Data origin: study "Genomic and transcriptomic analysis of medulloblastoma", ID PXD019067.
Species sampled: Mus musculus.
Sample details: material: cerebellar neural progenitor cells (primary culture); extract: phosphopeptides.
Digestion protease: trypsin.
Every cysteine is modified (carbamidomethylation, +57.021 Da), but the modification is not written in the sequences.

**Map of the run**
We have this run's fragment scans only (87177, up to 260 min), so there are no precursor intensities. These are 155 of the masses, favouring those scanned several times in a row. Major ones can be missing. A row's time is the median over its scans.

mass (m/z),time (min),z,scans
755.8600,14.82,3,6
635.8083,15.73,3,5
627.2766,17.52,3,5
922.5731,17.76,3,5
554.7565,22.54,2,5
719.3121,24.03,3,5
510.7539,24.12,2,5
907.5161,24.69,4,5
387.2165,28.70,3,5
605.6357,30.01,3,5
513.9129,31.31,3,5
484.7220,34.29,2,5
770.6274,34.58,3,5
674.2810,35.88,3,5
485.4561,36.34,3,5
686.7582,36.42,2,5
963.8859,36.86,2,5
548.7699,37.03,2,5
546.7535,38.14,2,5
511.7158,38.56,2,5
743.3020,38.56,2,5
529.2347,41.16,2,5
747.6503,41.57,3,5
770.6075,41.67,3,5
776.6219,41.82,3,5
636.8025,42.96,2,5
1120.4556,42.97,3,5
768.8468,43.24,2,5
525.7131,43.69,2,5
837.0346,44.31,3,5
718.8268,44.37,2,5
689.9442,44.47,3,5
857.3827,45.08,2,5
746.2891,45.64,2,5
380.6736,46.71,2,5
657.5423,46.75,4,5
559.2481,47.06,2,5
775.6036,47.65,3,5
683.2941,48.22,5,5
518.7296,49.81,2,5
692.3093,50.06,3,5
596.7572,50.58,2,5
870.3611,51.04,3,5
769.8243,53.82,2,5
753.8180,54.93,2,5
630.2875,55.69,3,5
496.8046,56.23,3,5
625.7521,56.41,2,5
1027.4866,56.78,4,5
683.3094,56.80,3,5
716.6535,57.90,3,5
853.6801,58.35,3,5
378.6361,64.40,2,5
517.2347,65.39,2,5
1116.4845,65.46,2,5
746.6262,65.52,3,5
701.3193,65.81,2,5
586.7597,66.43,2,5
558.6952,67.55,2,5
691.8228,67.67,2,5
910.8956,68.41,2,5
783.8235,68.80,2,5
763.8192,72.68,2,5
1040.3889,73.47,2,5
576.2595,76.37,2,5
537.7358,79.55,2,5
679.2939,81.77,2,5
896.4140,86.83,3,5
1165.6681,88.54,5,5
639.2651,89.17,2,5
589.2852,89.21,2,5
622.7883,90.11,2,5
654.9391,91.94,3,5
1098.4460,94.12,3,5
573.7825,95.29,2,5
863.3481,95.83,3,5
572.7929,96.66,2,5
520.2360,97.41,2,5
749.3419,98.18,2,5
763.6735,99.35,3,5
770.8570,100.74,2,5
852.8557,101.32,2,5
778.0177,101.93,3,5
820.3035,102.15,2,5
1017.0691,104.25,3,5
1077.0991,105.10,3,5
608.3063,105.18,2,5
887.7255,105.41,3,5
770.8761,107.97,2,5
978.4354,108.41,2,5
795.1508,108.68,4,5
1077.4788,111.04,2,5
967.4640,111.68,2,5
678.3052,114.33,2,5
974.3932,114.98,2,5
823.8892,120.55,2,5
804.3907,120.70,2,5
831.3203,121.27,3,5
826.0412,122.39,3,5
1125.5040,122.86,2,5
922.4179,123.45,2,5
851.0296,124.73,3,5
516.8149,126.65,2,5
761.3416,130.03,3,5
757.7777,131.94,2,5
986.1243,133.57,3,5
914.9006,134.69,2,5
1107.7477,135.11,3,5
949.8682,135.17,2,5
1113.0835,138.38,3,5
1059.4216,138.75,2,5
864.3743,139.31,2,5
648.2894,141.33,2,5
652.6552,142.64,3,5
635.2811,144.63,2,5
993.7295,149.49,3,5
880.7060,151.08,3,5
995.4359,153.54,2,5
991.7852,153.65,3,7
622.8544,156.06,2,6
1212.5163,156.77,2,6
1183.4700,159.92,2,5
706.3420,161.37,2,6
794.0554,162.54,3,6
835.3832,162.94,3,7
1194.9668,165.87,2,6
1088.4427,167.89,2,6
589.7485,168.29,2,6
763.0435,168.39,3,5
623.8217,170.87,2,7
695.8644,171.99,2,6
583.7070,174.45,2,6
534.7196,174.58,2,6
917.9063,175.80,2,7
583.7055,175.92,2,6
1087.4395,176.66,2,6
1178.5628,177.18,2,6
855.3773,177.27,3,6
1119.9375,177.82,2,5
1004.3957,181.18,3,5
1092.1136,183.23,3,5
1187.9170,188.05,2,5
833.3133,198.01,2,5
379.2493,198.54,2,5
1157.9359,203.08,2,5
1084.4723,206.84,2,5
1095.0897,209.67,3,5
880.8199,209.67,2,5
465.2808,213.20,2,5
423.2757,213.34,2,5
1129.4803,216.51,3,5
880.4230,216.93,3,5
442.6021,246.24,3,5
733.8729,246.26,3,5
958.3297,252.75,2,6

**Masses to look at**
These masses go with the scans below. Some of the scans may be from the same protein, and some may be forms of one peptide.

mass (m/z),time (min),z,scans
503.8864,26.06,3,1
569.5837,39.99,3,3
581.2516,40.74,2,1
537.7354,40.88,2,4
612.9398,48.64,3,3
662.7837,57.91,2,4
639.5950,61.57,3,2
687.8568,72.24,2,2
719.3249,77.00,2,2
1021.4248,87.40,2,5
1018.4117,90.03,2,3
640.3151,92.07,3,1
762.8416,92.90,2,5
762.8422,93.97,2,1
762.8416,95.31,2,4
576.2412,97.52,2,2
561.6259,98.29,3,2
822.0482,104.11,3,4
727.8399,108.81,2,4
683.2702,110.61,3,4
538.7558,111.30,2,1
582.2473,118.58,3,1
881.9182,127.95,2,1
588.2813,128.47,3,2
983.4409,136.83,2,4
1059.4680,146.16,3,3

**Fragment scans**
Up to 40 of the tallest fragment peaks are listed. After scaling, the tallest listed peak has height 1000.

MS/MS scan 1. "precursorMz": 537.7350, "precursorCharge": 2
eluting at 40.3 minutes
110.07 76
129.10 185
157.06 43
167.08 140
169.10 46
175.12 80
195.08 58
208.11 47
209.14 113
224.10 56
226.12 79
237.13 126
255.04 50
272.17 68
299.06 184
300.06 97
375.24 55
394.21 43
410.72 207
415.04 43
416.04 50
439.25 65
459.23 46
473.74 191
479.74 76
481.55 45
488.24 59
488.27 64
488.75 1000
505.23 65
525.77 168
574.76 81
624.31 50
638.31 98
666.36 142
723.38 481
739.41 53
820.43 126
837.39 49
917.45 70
What each peak is: 175.12 is y1 +R | 375.24 is y3 +VT | 666.36 is y6 +GAY | 723.38 is y7 +G | 820.43 is y8 +P | 410.72 is y8(2+) | 255.04 is b2 +SS(+79.97) | 157.06 is b2-H3PO4 | 488.75 is precursor-H3PO4(2+)
Putative peptide: SS(+79.97)PGGAYVTR
How sure: 0.70
Close rivals: S(+79.97)SPGGAYVTR (0.25)
Too few site-determining ions to place the modification firmly.

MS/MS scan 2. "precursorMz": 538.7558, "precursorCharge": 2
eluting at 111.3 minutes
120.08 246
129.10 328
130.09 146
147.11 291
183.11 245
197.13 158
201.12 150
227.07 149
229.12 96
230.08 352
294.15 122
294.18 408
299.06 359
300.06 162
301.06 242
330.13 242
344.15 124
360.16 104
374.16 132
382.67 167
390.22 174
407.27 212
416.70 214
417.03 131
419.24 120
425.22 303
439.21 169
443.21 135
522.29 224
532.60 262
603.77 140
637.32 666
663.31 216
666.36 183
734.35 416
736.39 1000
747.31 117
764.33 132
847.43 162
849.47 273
What each peak is: 419.24 is y3 +IMR | 663.31 is y5 +ED | 734.35 is y6 +A | 847.43 is y7 +L | 230.08 is b2 +DN
Putative peptide: DNLAEDIMR
How sure: 0.80

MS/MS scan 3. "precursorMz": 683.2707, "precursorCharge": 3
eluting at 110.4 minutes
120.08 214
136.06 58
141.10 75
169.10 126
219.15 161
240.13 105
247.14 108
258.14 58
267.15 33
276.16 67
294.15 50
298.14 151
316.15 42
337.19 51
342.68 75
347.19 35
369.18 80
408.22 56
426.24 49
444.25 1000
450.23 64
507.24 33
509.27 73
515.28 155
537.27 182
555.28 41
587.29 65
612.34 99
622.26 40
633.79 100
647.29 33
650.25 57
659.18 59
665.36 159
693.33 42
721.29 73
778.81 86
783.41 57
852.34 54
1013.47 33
What each peak is: 450.23 is y4 | 587.29 is y5 +H | 294.15 is y5(2+) | 342.68 is y6(2+) +P | 783.41 is y7 +V | 1013.47 is y9 +DD | 507.24 is y9(2+) | 622.26 is y11(2+) +DD | 650.25 is y16(3+) | 247.14 is b2 +VF | 721.29 is y13-H3PO4(2+) | 778.81 is y14-H3PO4(2+) | 852.34 is y15-H3PO4(2+) | 219.15 is a2 | 120.08 is Imm-F
Putative peptide: VFFDT(+79.97)DDDDDVPHSTSR
How sure: 0.99

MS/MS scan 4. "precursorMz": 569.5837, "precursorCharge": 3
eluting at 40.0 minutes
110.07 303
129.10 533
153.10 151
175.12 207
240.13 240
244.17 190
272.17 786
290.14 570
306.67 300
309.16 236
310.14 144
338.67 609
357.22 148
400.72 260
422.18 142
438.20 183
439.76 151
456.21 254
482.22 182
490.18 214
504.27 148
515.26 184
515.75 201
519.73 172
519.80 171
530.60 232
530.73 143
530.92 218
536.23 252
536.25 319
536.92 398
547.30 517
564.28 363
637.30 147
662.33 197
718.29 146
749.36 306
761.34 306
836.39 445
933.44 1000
What each peak is: 175.12 is y1 +R | 272.17 is y2 +P | 515.26 is y4 +NE | 662.33 is y5 +F | 749.36 is y6 +S | 836.39 is y7 +S | 933.44 is y8 +P | 515.75 is y9(2+) +P | 564.28 is y10(2+) +P | 718.29 is b12(2+) | 482.22 is b4-H3PO4 | 290.14 is b5-H3PO4(2+) | 338.67 is b6-H3PO4(2+) | 536.92 is precursor-H3PO4(3+) | 110.07 is Imm-H
Putative peptide: HKM(+15.99)S(+79.97)PPPSSFNEPR
How sure: 0.98

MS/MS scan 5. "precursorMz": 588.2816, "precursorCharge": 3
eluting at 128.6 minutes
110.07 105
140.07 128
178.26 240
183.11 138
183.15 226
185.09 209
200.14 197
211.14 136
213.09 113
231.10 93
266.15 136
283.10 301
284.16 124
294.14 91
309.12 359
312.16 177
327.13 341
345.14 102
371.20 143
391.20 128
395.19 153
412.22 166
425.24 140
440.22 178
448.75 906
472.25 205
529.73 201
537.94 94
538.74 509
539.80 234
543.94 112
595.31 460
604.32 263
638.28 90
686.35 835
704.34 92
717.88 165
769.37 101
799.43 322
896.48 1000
What each peak is: 371.20 is y3 +HSK | 472.25 is y4 +T | 294.14 is y5(2+) +D | 686.35 is y6 +V | 799.43 is y7 +L | 896.48 is y8 +P | 448.75 is y8(2+) | 231.10 is b2 +ET | 345.14 is b3 +N | 539.80 is y10-H3PO4(2+) | 604.32 is y11-H3PO4(2+) | 717.88 is y13-H3PO4(2+) | 213.09 is b2-H2O | 327.13 is b3-H2O | 440.22 is b4-H2O | 769.37 is b7-H3PO4 | 183.15 is internal-LP-CO | 211.14 is internal-LP | 425.24 is internal-PLVD | 110.07 is Imm-H
Putative peptide: ETNLES(+79.97)LPLVDTHSK
How sure: 0.99

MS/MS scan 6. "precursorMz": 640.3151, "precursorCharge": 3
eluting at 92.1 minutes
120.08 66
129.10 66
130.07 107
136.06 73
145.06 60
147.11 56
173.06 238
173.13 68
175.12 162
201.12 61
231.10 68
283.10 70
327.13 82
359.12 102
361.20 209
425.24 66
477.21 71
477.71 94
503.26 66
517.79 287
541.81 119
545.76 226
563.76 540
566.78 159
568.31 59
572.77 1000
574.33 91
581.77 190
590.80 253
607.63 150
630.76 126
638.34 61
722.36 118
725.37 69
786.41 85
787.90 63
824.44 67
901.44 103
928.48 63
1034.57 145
What each peak is: 175.12 is y1 +R | 566.78 is y9(2+) | 787.90 is y13(2+) | 231.10 is b2 +ET | 725.37 is y6-H3PO4 | 824.44 is y7-H3PO4 | 1034.57 is y9-H3PO4 | 517.79 is y9-H3PO4(2+) | 574.33 is y10-H3PO4(2+) | 722.36 is y12-H2O(2+) | 327.13 is b3-H2O | 425.24 is internal-PLVD
Putative peptide: ETNLESLPLVDT(+79.97)HSKR
How sure: 0.85
Close rivals: ETNLESLPLVDTHS(+79.97)KR (0.05)
Too few site-determining ions to place the modification firmly.

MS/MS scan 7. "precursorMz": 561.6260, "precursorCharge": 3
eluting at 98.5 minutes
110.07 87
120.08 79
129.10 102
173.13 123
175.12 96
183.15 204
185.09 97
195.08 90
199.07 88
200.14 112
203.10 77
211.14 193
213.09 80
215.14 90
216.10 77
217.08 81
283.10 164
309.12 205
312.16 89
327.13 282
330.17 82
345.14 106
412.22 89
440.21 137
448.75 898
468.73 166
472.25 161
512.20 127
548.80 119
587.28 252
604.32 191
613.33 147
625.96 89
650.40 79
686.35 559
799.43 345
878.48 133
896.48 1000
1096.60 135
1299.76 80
Relative to scan 5, this peptide measures about 79.97 Da lighter. The peaks in common include scan 5's b3, y4, y6, y7, y8 and y8(2+).
What each peak is: 472.25 is y4 | 686.35 is y6 +VD | 799.43 is y7 +L | 896.48 is y8 +P | 448.75 is y8(2+) | 548.80 is y10(2+) +SL | 613.33 is y11(2+) +E | 345.14 is b3 +ETN | 1096.60 is b10 | 129.10 is y1-H2O | 878.48 is y8-H2O | 604.32 is y11-H2O(2+) | 213.09 is b2-H2O | 327.13 is b3-H2O | 440.21 is b4-H2O | 203.10 is a2 | 183.15 is internal-LP-CO | 199.07 is internal-ES-H2O | 211.14 is internal-LP | 216.10 is internal-TN | 217.08 is internal-ES | 312.16 is internal-LES-H2O | 330.17 is internal-LES | 110.07 is Imm-H
Putative peptide: ETNLESLPLVDTHSK
How sure: 0.99

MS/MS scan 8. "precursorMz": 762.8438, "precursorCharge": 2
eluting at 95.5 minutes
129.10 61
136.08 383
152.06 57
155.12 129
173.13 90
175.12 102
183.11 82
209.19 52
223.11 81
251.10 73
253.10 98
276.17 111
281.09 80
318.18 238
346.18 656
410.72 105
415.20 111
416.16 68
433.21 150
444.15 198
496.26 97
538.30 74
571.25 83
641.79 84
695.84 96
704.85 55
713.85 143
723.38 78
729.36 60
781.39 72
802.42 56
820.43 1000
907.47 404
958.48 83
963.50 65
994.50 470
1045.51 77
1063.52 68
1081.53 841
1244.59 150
What each peak is: 175.12 is y1 +R | 276.17 is y2 +T | 538.30 is y4 +YV | 723.38 is y7 +GGA | 820.43 is y8 +P | 410.72 is y8(2+) | 907.47 is y9 +S | 994.50 is y10 +S | 1081.53 is y11 +S | 1244.59 is y12 +Y | 281.09 is b2 +S(+79.97)L | 444.15 is b3 +Y | 802.42 is y8-H2O | 1063.52 is y11-H2O | 183.11 is b2-H3PO4 | 346.18 is b3-H3PO4 | 433.21 is b4-H3PO4 | 253.10 is a2 | 416.16 is a3 | 713.85 is precursor-H3PO4(2+) | 223.11 is internal-YS-CO | 251.10 is internal-YS | 136.08 is Imm-Y
Putative peptide: S(+79.97)LYSSSPGGAYVTR
How sure: 0.99

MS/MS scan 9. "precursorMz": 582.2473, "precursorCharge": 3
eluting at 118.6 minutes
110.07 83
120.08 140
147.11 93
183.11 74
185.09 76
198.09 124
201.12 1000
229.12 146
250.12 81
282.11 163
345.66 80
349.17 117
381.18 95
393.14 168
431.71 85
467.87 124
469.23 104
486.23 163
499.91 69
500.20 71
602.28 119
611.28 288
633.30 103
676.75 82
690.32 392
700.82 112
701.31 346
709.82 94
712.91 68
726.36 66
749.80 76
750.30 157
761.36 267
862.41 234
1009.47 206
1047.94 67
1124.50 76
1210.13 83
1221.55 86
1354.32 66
What each peak is: 147.11 is y1 +K | 349.17 is y3 +SD | 486.23 is y4 +H | 633.30 is y5 +F | 690.32 is y6 +G | 345.66 is y6(2+) | 761.36 is y7 +A | 381.18 is y7(2+) | 862.41 is y8 +T | 431.71 is y8(2+) | 1009.47 is y9 +F | 1124.50 is y10 +D | 1221.55 is y11 +P | 611.28 is y11(2+) | 229.12 is b2 +DL | 602.28 is y11-H2O(2+) | 709.82 is y13-H3PO4(2+) | 749.80 is y13-H2O(2+) | 750.30 is y13-NH3(2+) | 201.12 is a2 | 110.07 is Imm-H | 120.08 is Imm-F
Putative peptide: DLQS(+79.97)PDFTAGFHSDK
How sure: 0.99

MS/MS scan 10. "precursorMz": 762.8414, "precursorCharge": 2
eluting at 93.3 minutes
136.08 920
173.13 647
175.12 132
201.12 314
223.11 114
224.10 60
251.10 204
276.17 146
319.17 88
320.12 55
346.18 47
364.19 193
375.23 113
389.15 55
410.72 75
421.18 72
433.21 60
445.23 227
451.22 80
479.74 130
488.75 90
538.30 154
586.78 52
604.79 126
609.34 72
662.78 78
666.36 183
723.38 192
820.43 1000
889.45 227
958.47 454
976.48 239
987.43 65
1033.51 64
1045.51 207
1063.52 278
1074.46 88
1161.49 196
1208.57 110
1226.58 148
The same precursor as scan 8, but 2 min earlier. A modification may sit on another residue here, which would move the fragments between the two sites. Shared peaks include scan 8's y1, y2, y4, y7, y8 and y8(2+).
What each peak is: 175.12 is y1 +R | 276.17 is y2 +T | 375.23 is y3 +V | 538.30 is y4 +Y | 609.34 is y5 +A | 666.36 is y6 +G | 723.38 is y7 +G | 820.43 is y8 +P | 410.72 is y8(2+) | 987.43 is y9 +S(+79.97) | 1074.46 is y10 +S | 1161.49 is y11 +S | 662.78 is y12(2+) +Y | 201.12 is b2 +SL | 364.19 is b3 +Y | 451.22 is b4 +S | 889.45 is y9-H3PO4 | 445.23 is y9-H3PO4(2+) | 976.48 is y10-H3PO4 | 488.75 is y10-H3PO4(2+) | 1063.52 is y11-H3PO4 | 1226.58 is y12-H3PO4 | 346.18 is b3-H2O | 433.21 is b4-H2O | 173.13 is a2 | 223.11 is internal-YS-CO | 251.10 is internal-YS | 136.08 is Imm-Y
Putative peptide: SLYSSS(+79.97)PGGAYVTR
How sure: 0.99

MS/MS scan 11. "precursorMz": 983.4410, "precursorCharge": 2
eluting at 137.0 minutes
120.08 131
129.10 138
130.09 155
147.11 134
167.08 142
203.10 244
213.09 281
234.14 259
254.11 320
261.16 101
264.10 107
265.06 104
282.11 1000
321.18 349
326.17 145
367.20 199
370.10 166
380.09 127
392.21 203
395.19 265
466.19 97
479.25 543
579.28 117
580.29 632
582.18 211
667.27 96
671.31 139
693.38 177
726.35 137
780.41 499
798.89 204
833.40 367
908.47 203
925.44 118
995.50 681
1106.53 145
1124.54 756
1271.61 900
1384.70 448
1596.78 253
What each peak is: 147.11 is y1 +K | 234.14 is y2 +S | 321.18 is y3 +S | 392.21 is y4 +A | 479.25 is y5 +S | 580.29 is y6 +T | 693.38 is y7 +L | 780.41 is y8 +S | 908.47 is y9 +Q | 995.50 is y10 +S | 1124.54 is y11 +E | 1271.61 is y12 +F | 1384.70 is y13 +L | 1596.78 is y15 +PD | 798.89 is y15(2+) | 203.10 is b2 +TT | 370.10 is b3 +S(+79.97) | 582.18 is b5 +PD | 129.10 is y1-H2O | 130.09 is y1-NH3 | 1106.53 is y11-H2O | 833.40 is y16-H3PO4(2+) | 213.09 is internal-PD | 261.16 is internal-LF | 265.06 is internal-S(+79.97)P | 326.17 is internal-PDL | 380.09 is internal-S(+79.97)PD | 120.08 is Imm-F
Putative peptide: TTS(+79.97)PDLFESQSLTSASSK
How sure: 0.99

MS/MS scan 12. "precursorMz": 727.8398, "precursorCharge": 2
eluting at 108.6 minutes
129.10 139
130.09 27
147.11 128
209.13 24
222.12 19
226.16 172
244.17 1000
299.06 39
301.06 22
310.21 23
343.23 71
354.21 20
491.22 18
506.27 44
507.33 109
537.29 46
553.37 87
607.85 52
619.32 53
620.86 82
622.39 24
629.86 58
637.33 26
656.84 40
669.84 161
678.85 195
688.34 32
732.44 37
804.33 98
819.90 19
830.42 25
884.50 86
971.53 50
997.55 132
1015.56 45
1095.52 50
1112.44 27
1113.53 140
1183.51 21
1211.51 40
What each peak is: 147.11 is y1 +K | 244.17 is y2 +P | 343.23 is y3 +V | 553.37 is y5 +PL | 537.29 is y9(2+) | 1112.44 is b9 | 1211.51 is b10 +V | 129.10 is y1-H2O | 130.09 is y1-NH3 | 226.16 is y2-H2O | 622.39 is y6-H3PO4 | 637.33 is b6-H3PO4 | 804.33 is b7-H3PO4 | 1113.53 is b10-H3PO4 | 1183.51 is a10 | 678.85 is precursor-H3PO4(2+) | 310.21 is internal-PLV | 354.21 is internal-PQK
Putative peptide: (+42.01)-ATS(+79.97)PQKS(+79.97)PLVPK
How sure: 0.70
Close rivals: (+42.01)-AT(+79.97)SPQKS(+79.97)PLVPK (0.25)
Too few site-determining ions to place the modification firmly.

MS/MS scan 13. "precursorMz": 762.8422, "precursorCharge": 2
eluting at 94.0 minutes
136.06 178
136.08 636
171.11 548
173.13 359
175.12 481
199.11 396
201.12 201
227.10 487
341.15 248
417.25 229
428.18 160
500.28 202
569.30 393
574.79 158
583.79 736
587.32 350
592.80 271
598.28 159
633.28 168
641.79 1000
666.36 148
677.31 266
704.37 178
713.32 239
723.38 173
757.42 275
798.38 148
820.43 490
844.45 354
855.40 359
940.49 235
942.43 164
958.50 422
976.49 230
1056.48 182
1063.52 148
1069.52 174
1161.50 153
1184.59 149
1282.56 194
The same precursor as scan 10. The peaks in common include that scan's b2, y1, y6, y7, y8 and y11.
What each peak is: 175.12 is y1 +R | 666.36 is y6 | 723.38 is y7 +G | 820.43 is y8 +P | 1161.50 is y11 +SSS(+79.97) | 201.12 is b2 +SL | 976.49 is y10-H3PO4 | 1063.52 is y11-H3PO4 | 173.13 is a2 | 136.08 is Imm-Y
Putative peptide: SLYSSS(+79.97)PGGAYVTR
How sure: 0.65
Close rivals: SLYSS(+79.97)SPGGAYVTR (0.30)
Too few site-determining ions to place the modification firmly.

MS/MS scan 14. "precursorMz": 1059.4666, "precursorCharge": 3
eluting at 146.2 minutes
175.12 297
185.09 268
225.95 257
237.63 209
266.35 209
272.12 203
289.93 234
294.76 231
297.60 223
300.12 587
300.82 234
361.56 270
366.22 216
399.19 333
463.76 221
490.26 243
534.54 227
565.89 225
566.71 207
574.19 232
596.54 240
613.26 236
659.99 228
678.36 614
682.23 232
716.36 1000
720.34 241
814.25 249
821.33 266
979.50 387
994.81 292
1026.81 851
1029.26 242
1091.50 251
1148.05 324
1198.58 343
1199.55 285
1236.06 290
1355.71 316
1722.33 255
What each peak is: 175.12 is y1 +R | 490.26 is y4 +TVD | 716.36 is y6 +PE | 185.09 is b2 +(+42.01)-AA | 300.12 is b3 +D | 399.19 is b4 +V | 979.50 is b9 | 1199.55 is y11-H3PO4 | 1355.71 is b13-H3PO4 | 678.36 is b13-H3PO4(2+) | 272.12 is a3 | 1026.81 is precursor-H3PO4(3+)
Putative peptide: (+42.01)-AADVSVTHRPPLS(+79.97)PEAEAEAET(+79.97)PETVDR
How sure: 0.90

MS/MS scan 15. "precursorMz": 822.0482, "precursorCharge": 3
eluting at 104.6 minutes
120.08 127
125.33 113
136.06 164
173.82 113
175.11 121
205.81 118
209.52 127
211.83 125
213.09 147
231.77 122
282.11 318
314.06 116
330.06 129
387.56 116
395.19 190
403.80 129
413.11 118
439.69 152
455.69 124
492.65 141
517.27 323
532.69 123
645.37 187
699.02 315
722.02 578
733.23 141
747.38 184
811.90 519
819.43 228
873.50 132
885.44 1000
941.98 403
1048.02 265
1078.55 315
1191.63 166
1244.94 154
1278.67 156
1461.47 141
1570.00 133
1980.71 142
Against scan 11, the neutral mass is about 498.26 Da heavier. Shifted by that mass: scan 11's y1 to 645.37 (y6 here), y3 to 819.43 (y8 here), y6 to 1078.55 (y11 here), y7 to 1191.63 (y12 here), y8 to 1278.67 (y13 here).
What each peak is: 517.27 is y5 | 645.37 is y6 +K | 819.43 is y8 +SS | 1078.55 is y11 +TSA | 1191.63 is y12 +L | 1278.67 is y13 +S | 747.38 is y15(2+) +SQ | 811.90 is y16(2+) +E | 885.44 is y17(2+) +F | 941.98 is y18(2+) +L | 1048.02 is y20(2+) +PD | 699.02 is y20(3+) | 175.11 is a2 | 213.09 is internal-PD | 120.08 is Imm-F
Putative peptide: TTS(+79.97)PDLFESQSLTSASSKPSSAR
How sure: 0.70
Close rivals: T(+79.97)TSPDLFESQSLTSASSKPSSAR (0.15); TT(+79.97)SPDLFESQSLTSASSKPSSAR (0.10)
Too few site-determining ions to place the modification firmly.

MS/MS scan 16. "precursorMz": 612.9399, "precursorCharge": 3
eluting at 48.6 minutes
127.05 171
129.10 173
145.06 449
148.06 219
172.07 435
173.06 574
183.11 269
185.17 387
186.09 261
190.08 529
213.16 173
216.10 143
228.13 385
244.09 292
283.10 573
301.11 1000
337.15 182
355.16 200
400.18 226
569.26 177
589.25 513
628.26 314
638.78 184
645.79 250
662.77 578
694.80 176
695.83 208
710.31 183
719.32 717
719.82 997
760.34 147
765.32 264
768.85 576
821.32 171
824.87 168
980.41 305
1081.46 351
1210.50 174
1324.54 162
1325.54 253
What each peak is: 148.06 is y1 +E | 628.26 is y5 | 765.32 is y6 +H | 980.41 is y8 +SQ | 1081.46 is y9 +T | 1210.50 is y10 +E | 1324.54 is y11 +N | 662.77 is y11(2+) | 719.32 is y12(2+) +I | 768.85 is y13(2+) +V | 173.06 is b2 +DG | 301.11 is b3 +Q | 400.18 is b4 +V | 710.31 is y12-H2O(2+) | 760.34 is y13-NH3(2+) | 283.10 is b3-H2O | 145.06 is a2 | 185.17 is internal-VI-CO | 186.09 is internal-GQ | 213.16 is internal-VI | 216.10 is internal-SQ | 228.13 is internal-QV | 244.09 is internal-NE | 719.82 is y12(2+) M+1 | 1325.54 is y11 M+1
Putative peptide: DGQVINETSQHHDDLE
How sure: 0.99

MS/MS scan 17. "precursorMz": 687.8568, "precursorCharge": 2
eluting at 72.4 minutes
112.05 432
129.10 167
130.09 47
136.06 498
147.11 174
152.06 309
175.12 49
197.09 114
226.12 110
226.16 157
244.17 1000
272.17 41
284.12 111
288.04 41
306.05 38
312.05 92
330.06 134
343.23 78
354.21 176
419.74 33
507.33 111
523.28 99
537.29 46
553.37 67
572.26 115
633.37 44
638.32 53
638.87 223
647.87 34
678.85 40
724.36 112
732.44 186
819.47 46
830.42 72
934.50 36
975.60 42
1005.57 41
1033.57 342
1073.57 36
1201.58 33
What each peak is: 147.11 is y1 +K | 244.17 is y2 +P | 343.23 is y3 +V | 553.37 is y5 +PL | 1073.57 is y9 | 537.29 is y9(2+) | 129.10 is y1-H2O | 130.09 is y1-NH3 | 226.16 is y2-H2O | 975.60 is y9-H3PO4 | 197.09 is b2-H2O | 284.12 is b3-H2O | 638.32 is b6-NH3 | 724.36 is b7-H3PO4 | 934.50 is b9-H3PO4 | 1033.57 is b10-H3PO4 | 638.87 is precursor-H3PO4(2+) | 678.85 is precursor-H2O(2+) | 226.12 is internal-PQ | 354.21 is internal-PQK
Putative peptide: (+42.01)-ATSPQKS(+79.97)PLVPK
How sure: 0.90

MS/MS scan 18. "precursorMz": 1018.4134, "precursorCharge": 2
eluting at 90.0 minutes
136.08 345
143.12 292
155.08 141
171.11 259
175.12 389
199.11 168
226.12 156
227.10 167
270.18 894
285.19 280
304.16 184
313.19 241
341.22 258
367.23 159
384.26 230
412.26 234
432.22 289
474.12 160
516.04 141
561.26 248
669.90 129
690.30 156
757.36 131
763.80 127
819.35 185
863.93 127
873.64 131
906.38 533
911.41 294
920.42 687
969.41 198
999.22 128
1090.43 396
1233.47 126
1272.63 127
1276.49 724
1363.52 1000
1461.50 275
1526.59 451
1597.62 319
What each peak is: 175.12 is y1 +R | 304.16 is y2 +E | 432.22 is y3 +Q | 561.26 is y4 +E | 690.30 is y5 +E | 819.35 is y6 +E | 906.38 is y7 +S | 1461.50 is y12 | 171.11 is b2 +GL | 270.18 is b3 +V | 341.22 is b4 +A | 412.26 is b5 +A | 1090.43 is y9-H3PO4 | 1276.49 is y11-H3PO4 | 1363.52 is y12-H3PO4 | 1526.59 is y13-H3PO4 | 763.80 is y13-H3PO4(2+) | 1597.62 is y14-H3PO4 | 143.12 is a2 | 384.26 is a5 | 136.08 is Imm-Y
Putative peptide: GLVAAYSGES(+79.97)DSEEEQER
How sure: 0.98

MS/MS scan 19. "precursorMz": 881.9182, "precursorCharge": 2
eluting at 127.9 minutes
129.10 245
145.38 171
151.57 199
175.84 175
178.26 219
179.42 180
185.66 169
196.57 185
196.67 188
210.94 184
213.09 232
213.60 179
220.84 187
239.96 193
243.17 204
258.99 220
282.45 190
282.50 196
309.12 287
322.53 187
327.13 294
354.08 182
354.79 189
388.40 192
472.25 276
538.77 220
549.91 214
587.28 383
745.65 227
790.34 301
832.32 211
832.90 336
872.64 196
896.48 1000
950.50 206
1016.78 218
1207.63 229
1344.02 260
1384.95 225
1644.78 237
What each peak is: 472.25 is y4 | 587.28 is y5 +D | 896.48 is y8 +PLV | 129.10 is y1-H2O | 1207.63 is y11-H3PO4 | 213.09 is b2-H2O | 327.13 is b3-H2O
Putative peptide: ETNLES(+79.97)LPLVDTHSK
How sure: 0.85
Close rivals: ET(+79.97)NLESLPLVDTHSK (0.05)
Too few site-determining ions to place the modification firmly.

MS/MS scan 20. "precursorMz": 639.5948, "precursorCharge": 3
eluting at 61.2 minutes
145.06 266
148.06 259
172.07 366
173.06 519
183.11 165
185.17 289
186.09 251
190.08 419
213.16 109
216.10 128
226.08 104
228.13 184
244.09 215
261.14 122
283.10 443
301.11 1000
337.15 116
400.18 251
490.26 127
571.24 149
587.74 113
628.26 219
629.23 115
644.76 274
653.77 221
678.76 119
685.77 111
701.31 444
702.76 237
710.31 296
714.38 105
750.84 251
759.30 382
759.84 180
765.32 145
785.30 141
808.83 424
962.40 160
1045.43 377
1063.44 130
Against scan 16, the neutral mass is about 79.96 Da heavier. Shared peaks include scan 16's b2, b3, b4, y1, y5 and y6. Shifted by that mass, divided by the ion's charge: that scan's y11(2+) to 702.76, y12(2+) to 759.30, y13(2+) to 808.83.
What each peak is: 148.06 is y1 +E | 261.14 is y2 +L | 628.26 is y5 +HDD | 765.32 is y6 +H | 702.76 is y11(2+) | 759.30 is y12(2+) +I | 808.83 is y13(2+) +V | 173.06 is b2 +DG | 301.11 is b3 +Q | 400.18 is b4 +V | 962.40 is y8-H3PO4 | 1063.44 is y9-H3PO4 | 653.77 is y11-H3PO4(2+) | 710.31 is y12-H3PO4(2+) | 759.84 is y13-H3PO4(2+) | 283.10 is b3-H2O | 145.06 is a2 | 185.17 is internal-VI-CO | 186.09 is internal-GQ | 213.16 is internal-VI | 216.10 is internal-NE-CO | 226.08 is internal-NE-H2O | 228.13 is internal-QV | 244.09 is internal-NE
Putative peptide: DGQVINETS(+79.97)QHHDDLE
How sure: 0.90
Close rivals: DGQVINET(+79.97)SQHHDDLE (0.05)
Too few site-determining ions to place the modification firmly.

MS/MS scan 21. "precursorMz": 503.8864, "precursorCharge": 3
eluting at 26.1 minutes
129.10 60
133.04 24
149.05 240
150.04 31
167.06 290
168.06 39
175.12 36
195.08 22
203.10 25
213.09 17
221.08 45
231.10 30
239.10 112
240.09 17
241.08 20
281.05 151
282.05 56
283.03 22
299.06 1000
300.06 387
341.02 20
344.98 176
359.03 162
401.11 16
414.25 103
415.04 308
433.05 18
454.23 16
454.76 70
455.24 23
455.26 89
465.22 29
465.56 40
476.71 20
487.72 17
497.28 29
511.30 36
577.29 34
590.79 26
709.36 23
What each peak is: 175.12 is y1 +R | 414.25 is y4 +PAA | 511.30 is y5 +P | 709.36 is y7-H3PO4 | 497.28 is y10-H3PO4(2+) | 577.29 is y11-H3PO4(2+) | 241.08 is b2-H2O | 401.11 is b3-H2O | 231.10 is a2 | 133.04 is Imm-C(cam)
Putative peptide: EECGKVES(+79.97)PPAAR
How sure: 0.90

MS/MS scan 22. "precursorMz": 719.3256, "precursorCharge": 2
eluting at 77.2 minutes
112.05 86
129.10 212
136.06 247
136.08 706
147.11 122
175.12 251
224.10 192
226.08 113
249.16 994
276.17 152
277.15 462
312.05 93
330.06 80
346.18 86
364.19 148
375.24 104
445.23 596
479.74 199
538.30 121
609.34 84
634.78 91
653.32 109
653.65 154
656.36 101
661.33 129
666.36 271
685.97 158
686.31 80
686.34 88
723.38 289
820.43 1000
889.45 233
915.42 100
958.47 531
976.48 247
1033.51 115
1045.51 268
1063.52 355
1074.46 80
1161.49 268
Against scan 10, this peptide measures about 87.03 Da lighter. Recurring here: that scan's y3, y4, y5, y6, y7, y8, y10 and y11. Shifted by that mass: that scan's b3 to 277.15 (b2 here), b4 to 364.19 (b3 here).
What each peak is: 175.12 is y1 +R | 276.17 is y2 +T | 375.24 is y3 +V | 538.30 is y4 +Y | 609.34 is y5 +A | 666.36 is y6 +G | 723.38 is y7 +G | 820.43 is y8 +P | 1074.46 is y10 +SS(+79.97) | 1161.49 is y11 +S | 277.15 is b2 +LY | 364.19 is b3 +S | 889.45 is y9-H3PO4 | 445.23 is y9-H3PO4(2+) | 976.48 is y10-H3PO4 | 1063.52 is y11-H3PO4 | 346.18 is b3-H2O | 249.16 is a2 | 136.08 is Imm-Y
Putative peptide: LYSSS(+79.97)PGGAYVTR
How sure: 0.99

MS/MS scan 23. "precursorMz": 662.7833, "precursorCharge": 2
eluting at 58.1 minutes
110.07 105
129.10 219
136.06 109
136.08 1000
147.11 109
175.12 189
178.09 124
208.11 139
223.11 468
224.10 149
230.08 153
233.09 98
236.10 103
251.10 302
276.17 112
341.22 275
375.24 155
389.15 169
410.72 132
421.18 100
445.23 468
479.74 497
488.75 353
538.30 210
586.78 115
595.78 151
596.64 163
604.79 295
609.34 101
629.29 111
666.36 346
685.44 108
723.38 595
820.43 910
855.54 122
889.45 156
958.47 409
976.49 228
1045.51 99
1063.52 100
Against scan 22, the neutral mass is about 113.08 Da lighter. Recurring here: that scan's y1, y2, y3, y4, y5, y6, y7 and y8. Shifted by that mass: that scan's b3 to 251.10 (b2 here).
What each peak is: 175.12 is y1 +R | 276.17 is y2 +T | 375.24 is y3 +V | 538.30 is y4 +Y | 609.34 is y5 +A | 666.36 is y6 +G | 723.38 is y7 +G | 820.43 is y8 +P | 410.72 is y8(2+) | 251.10 is b2 +YS | 889.45 is y9-H3PO4 | 445.23 is y9-H3PO4(2+) | 976.49 is y10-H3PO4 | 488.75 is y10-H3PO4(2+) | 1063.52 is y11-H3PO4 | 233.09 is b2-H2O | 223.11 is a2 | 136.08 is Imm-Y
Putative peptide: YSSS(+79.97)PGGAYVTR
How sure: 0.99

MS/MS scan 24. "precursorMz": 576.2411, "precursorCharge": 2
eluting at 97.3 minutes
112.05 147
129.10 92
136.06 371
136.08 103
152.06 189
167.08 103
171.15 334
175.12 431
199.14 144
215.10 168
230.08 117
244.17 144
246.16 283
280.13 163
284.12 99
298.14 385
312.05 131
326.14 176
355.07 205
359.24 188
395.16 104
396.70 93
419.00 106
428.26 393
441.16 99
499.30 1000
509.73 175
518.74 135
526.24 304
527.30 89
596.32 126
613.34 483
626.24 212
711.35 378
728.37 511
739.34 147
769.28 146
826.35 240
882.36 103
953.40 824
What each peak is: 175.12 is y1 +R | 246.16 is y2 +A | 359.24 is y3 +L | 526.24 is y4 +S(+79.97) | 826.35 is y7 +DNA | 326.14 is b3 +(-17.03)-QDV | 441.16 is b4 +D | 626.24 is b6 +NA | 428.26 is y4-H3PO4 | 499.30 is y5-H3PO4 | 613.34 is y6-H3PO4 | 728.37 is y7-H3PO4 | 298.14 is a3 | 215.10 is internal-DV | 230.08 is internal-DN
Putative peptide: (-17.03)-QDVDNAS(+79.97)LAR
How sure: 0.99

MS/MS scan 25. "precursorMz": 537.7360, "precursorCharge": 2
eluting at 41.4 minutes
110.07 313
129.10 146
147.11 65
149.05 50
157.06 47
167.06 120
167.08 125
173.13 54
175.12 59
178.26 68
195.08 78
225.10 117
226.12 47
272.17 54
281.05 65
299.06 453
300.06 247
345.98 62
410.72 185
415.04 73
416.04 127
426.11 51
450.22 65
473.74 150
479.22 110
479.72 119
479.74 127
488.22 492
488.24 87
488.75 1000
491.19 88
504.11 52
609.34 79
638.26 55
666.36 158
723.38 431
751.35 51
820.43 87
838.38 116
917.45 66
Against scan 23, the neutral mass is about 250.09 Da lighter. Shared peaks include scan 23's y1, y5, y6, y7, y8 and y8(2+).
What each peak is: 175.12 is y1 +R | 609.34 is y5 | 666.36 is y6 +G | 723.38 is y7 +G | 820.43 is y8 +P | 410.72 is y8(2+) | 157.06 is b2-H3PO4 | 488.75 is precursor-H3PO4(2+)
Putative peptide: SS(+79.97)PGGAYVTR
How sure: 0.65
Close rivals: S(+79.97)SPGGAYVTR (0.30)
Too few site-determining ions to place the modification firmly.

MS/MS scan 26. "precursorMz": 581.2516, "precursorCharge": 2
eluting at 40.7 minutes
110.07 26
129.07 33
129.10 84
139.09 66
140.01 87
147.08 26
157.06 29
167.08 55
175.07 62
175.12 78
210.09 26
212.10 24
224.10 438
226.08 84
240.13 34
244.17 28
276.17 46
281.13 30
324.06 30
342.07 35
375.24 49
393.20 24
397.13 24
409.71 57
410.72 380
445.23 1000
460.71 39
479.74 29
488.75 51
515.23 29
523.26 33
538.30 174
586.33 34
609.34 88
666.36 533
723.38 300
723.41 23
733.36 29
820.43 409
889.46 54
Compared with scan 23, the neutral mass is about 163.06 Da lighter. Shared peaks include scan 23's y2, y3, y4, y5, y6, y7, y8 and y8(2+).
What each peak is: 175.12 is y1 +R | 276.17 is y2 +T | 375.24 is y3 +V | 538.30 is y4 +Y | 609.34 is y5 +A | 666.36 is y6 +G | 723.38 is y7 +G | 820.43 is y8 +P | 410.72 is y8(2+) | 175.07 is b2 +SS | 342.07 is b3 +S(+79.97) | 889.46 is y9-H3PO4 | 445.23 is y9-H3PO4(2+) | 488.75 is y10-H3PO4(2+) | 157.06 is b2-H2O | 324.06 is b3-H2O | 147.08 is a2 | 129.07 is internal-GA | 212.10 is internal-PGG
Putative peptide: SSS(+79.97)PGGAYVTR
How sure: 0.99

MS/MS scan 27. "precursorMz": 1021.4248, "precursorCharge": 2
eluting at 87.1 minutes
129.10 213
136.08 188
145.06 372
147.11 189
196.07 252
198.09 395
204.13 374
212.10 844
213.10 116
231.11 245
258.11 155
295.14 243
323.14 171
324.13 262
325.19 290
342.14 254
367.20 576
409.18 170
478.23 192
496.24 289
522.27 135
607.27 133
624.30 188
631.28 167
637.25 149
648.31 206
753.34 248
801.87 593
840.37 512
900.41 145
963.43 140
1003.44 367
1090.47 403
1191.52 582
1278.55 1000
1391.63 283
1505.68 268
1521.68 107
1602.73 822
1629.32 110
What each peak is: 147.11 is y1 +K | 204.13 is y2 +G | 367.20 is y3 +Y | 496.24 is y4 +E | 624.30 is y5 +Q | 753.34 is y6 +E | 840.37 is y7 +S | 1003.44 is y8 +Y | 1090.47 is y9 +S | 1191.52 is y10 +T | 1278.55 is y11 +S | 1391.63 is y12 +L | 1505.68 is y13 +N | 1602.73 is y14 +P | 801.87 is y14(2+) | 145.06 is b2 +GS | 129.10 is y1-H2O | 478.23 is y4-H2O | 607.27 is y5-NH3 | 900.41 is y16-H3PO4(2+) | 342.14 is b4-H3PO4 | 212.10 is internal-PN | 258.11 is internal-EQ | 325.19 is internal-PNL | 136.08 is Imm-Y
Putative peptide: GSS(+79.97)QPNLSTSYSEQEYGK
How sure: 0.90
Close rivals: GS(+79.97)SQPNLSTSYSEQEYGK (0.05)
Too few site-determining ions to place the modification firmly.

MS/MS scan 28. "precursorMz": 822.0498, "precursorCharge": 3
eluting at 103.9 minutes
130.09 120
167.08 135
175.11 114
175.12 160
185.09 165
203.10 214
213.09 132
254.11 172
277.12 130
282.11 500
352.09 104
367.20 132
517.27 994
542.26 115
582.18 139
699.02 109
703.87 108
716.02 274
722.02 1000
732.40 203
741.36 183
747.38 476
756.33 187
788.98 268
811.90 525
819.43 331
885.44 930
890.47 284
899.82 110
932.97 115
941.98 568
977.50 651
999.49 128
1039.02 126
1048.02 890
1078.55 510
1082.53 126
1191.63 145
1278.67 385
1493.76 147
Relative to scan 11, this peptide measures about 498.26 Da heavier. The peaks in common include that scan's b2 and b5. Moved by the same mass: that scan's y2 to 732.40 (y7 here), y3 to 819.43 (y8 here), y4 to 890.47 (y9 here), y5 to 977.50 (y10 here), y6 to 1078.55 (y11 here).
What each peak is: 175.12 is y1 +R | 517.27 is y5 | 732.40 is y7 +SK | 819.43 is y8 +S | 890.47 is y9 +A | 977.50 is y10 +S | 1078.55 is y11 +T | 1191.63 is y12 +L | 1278.67 is y13 +S | 703.87 is y14(2+) +Q | 1493.76 is y15 +S | 747.38 is y15(2+) | 811.90 is y16(2+) +E | 885.44 is y17(2+) +F | 941.98 is y18(2+) +L | 999.49 is y19(2+) +D | 1048.02 is y20(2+) +P | 699.02 is y20(3+) | 203.10 is b2 +TT | 582.18 is b5 +S(+79.97)PD | 932.97 is y18-H2O(2+) | 1039.02 is y20-H2O(2+) | 1082.53 is y21-H3PO4(2+) | 185.09 is b2-H2O | 352.09 is b3-H2O | 175.11 is a2 | 213.09 is internal-PD | 277.12 is internal-FE
Putative peptide: TTS(+79.97)PDLFESQSLTSASSKPSSAR
How sure: 0.98

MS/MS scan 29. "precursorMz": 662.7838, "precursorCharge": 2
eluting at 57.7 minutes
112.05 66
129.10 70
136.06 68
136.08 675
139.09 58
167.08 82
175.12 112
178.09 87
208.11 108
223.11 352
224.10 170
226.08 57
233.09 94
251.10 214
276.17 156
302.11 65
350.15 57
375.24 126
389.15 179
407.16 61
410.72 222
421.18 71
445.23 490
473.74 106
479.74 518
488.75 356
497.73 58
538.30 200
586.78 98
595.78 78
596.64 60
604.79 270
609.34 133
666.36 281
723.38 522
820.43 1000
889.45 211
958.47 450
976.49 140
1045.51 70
The same precursor as scan 23 and at about the same time. Shared peaks include that scan's y2, y3, y4, y5, y6, y7, y8 and y8(2+).
What each peak is: 175.12 is y1 +R | 276.17 is y2 +T | 375.24 is y3 +V | 538.30 is y4 +Y | 609.34 is y5 +A | 666.36 is y6 +G | 723.38 is y7 +G | 820.43 is y8 +P | 410.72 is y8(2+) | 251.10 is b2 +YS | 889.45 is y9-H3PO4 | 445.23 is y9-H3PO4(2+) | 976.49 is y10-H3PO4 | 488.75 is y10-H3PO4(2+) | 233.09 is b2-H2O | 407.16 is b4-H3PO4 | 223.11 is a2 | 136.08 is Imm-Y
Putative peptide: YSSS(+79.97)PGGAYVTR
How sure: 0.98

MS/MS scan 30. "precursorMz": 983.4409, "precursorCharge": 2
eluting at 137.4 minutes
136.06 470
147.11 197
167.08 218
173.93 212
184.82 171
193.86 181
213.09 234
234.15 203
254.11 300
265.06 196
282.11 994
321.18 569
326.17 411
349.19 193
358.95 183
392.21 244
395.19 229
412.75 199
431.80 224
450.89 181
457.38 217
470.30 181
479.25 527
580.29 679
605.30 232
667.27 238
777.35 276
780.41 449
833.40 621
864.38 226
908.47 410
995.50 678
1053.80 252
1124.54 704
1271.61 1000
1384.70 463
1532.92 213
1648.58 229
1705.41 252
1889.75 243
The same precursor as scan 11 and at about the same time. Shared peaks include that scan's y5, y6, y8, y9, y10, y11, y12 and y13.
What each peak is: 147.11 is y1 +K | 234.15 is y2 +S | 321.18 is y3 +S | 392.21 is y4 +A | 479.25 is y5 +S | 580.29 is y6 +T | 780.41 is y8 +SL | 908.47 is y9 +Q | 995.50 is y10 +S | 1124.54 is y11 +E | 1271.61 is y12 +F | 1384.70 is y13 +L | 833.40 is y16-H3PO4(2+) | 213.09 is internal-PD | 265.06 is internal-S(+79.97)P | 326.17 is internal-PDL
Putative peptide: TTS(+79.97)PDLFESQSLTSASSK
How sure: 0.95

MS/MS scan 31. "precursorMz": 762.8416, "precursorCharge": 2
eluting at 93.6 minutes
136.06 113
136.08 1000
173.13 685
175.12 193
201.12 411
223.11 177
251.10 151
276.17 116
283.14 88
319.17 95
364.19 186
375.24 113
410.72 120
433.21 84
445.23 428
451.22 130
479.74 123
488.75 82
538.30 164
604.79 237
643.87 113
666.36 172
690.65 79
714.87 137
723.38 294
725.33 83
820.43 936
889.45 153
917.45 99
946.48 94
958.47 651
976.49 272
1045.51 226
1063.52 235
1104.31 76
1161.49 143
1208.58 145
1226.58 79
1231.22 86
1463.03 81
The same precursor as scan 10 and at about the same time. Shared peaks include that scan's y2, y3, y4, y6, y7, y8, y8(2+) and y11.
What each peak is: 175.12 is y1 +R | 276.17 is y2 +T | 375.24 is y3 +V | 538.30 is y4 +Y | 666.36 is y6 +GA | 723.38 is y7 +G | 820.43 is y8 +P | 410.72 is y8(2+) | 1161.49 is y11 +SSS(+79.97) | 201.12 is b2 +SL | 364.19 is b3 +Y | 451.22 is b4 +S | 889.45 is y9-H3PO4 | 445.23 is y9-H3PO4(2+) | 976.49 is y10-H3PO4 | 488.75 is y10-H3PO4(2+) | 1063.52 is y11-H3PO4 | 1226.58 is y12-H3PO4 | 433.21 is b4-H2O | 173.13 is a2 | 223.11 is internal-YS-CO | 251.10 is internal-YS | 283.14 is internal-PGGA | 136.08 is Imm-Y
Putative peptide: SLYSSS(+79.97)PGGAYVTR
How sure: 0.99

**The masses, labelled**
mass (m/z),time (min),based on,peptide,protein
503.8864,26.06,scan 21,EECGKVES(+79.97)PPAAR,Pja1
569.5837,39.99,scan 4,HKM(+15.99)S(+79.97)PPPSSFNEPR,Raver1
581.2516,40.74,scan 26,SSS(+79.97)PGGAYVTR,Vim
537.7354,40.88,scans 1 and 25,SS(+79.97)PGGAYVTR (site uncertain),Vim
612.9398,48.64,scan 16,DGQVINETSQHHDDLE,Vim
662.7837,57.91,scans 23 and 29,YSSS(+79.97)PGGAYVTR,Vim
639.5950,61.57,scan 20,DGQVINETS(+79.97)QHHDDLE (site uncertain),Vim
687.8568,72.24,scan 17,(+42.01)-ATSPQKS(+79.97)PLVPK,Parva
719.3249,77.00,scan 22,LYSSS(+79.97)PGGAYVTR,Vim
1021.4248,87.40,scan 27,GSS(+79.97)QPNLSTSYSEQEYGK (site uncertain),Epn2
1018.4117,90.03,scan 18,GLVAAYSGES(+79.97)DSEEEQER,Rbm10
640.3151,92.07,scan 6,ETNLESLPLVDT(+79.97)HSKR (site uncertain),Vim
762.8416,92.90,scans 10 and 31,SLYSSS(+79.97)PGGAYVTR,Vim
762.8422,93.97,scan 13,SLYSSS(+79.97)PGGAYVTR (site uncertain),Vim
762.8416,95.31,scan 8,S(+79.97)LYSSSPGGAYVTR,Vim
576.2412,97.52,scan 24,(-17.03)-QDVDNAS(+79.97)LAR,Vim
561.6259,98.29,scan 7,ETNLESLPLVDTHSK,Vim
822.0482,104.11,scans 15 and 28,TTS(+79.97)PDLFESQSLTSASSKPSSAR,Epn2
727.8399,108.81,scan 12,(+42.01)-ATS(+79.97)PQKS(+79.97)PLVPK (site uncertain),Parva
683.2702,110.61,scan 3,VFFDT(+79.97)DDDDDVPHSTSR,Pja1
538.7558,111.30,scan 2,DNLAEDIMR (uncertain),"Vim, if the peptide is right"
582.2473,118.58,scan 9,DLQS(+79.97)PDFTAGFHSDK,Ibtk
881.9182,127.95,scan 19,ETNLES(+79.97)LPLVDTHSK (site uncertain),Vim
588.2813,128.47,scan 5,ETNLES(+79.97)LPLVDTHSK,Vim
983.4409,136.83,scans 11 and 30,TTS(+79.97)PDLFESQSLTSASSK,Epn2
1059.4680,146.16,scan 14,(+42.01)-AADVSVTHRPPLS(+79.97)PEAEAEAET(+79.97)PETVDR,Raver1

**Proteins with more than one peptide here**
- Scans 1, 5, 6, 7, 8, 10, 13, 16, 19, 20, 22, 23, 24, 25, 26, 29 and 31: 9 peptides of Vimentin (Vim, P20152). These scans cover residues 51-64, 208-217, 425-440 and 451-466 of its 466 residues. Scan 2 may belong here too.
- Scans 3 and 21: 2 peptides of E3 ubiquitin-protein ligase Praja-1 (Pja1, O55176). These scans cover residues 130-142 and 227-243 of its 578 residues.
- Scans 4 and 14: 2 peptides of Ribonucleoprotein PTB-binding 1 (Raver1, Q9CW46). These scans cover residues 2-29 and 623-636 of its 748 residues.
- Scans 11, 15, 27, 28 and 30: 3 peptides of Epsin-2 (Epn2, Q8CHU3). These scans cover residues 171-188 and 441-463 of its 595 residues.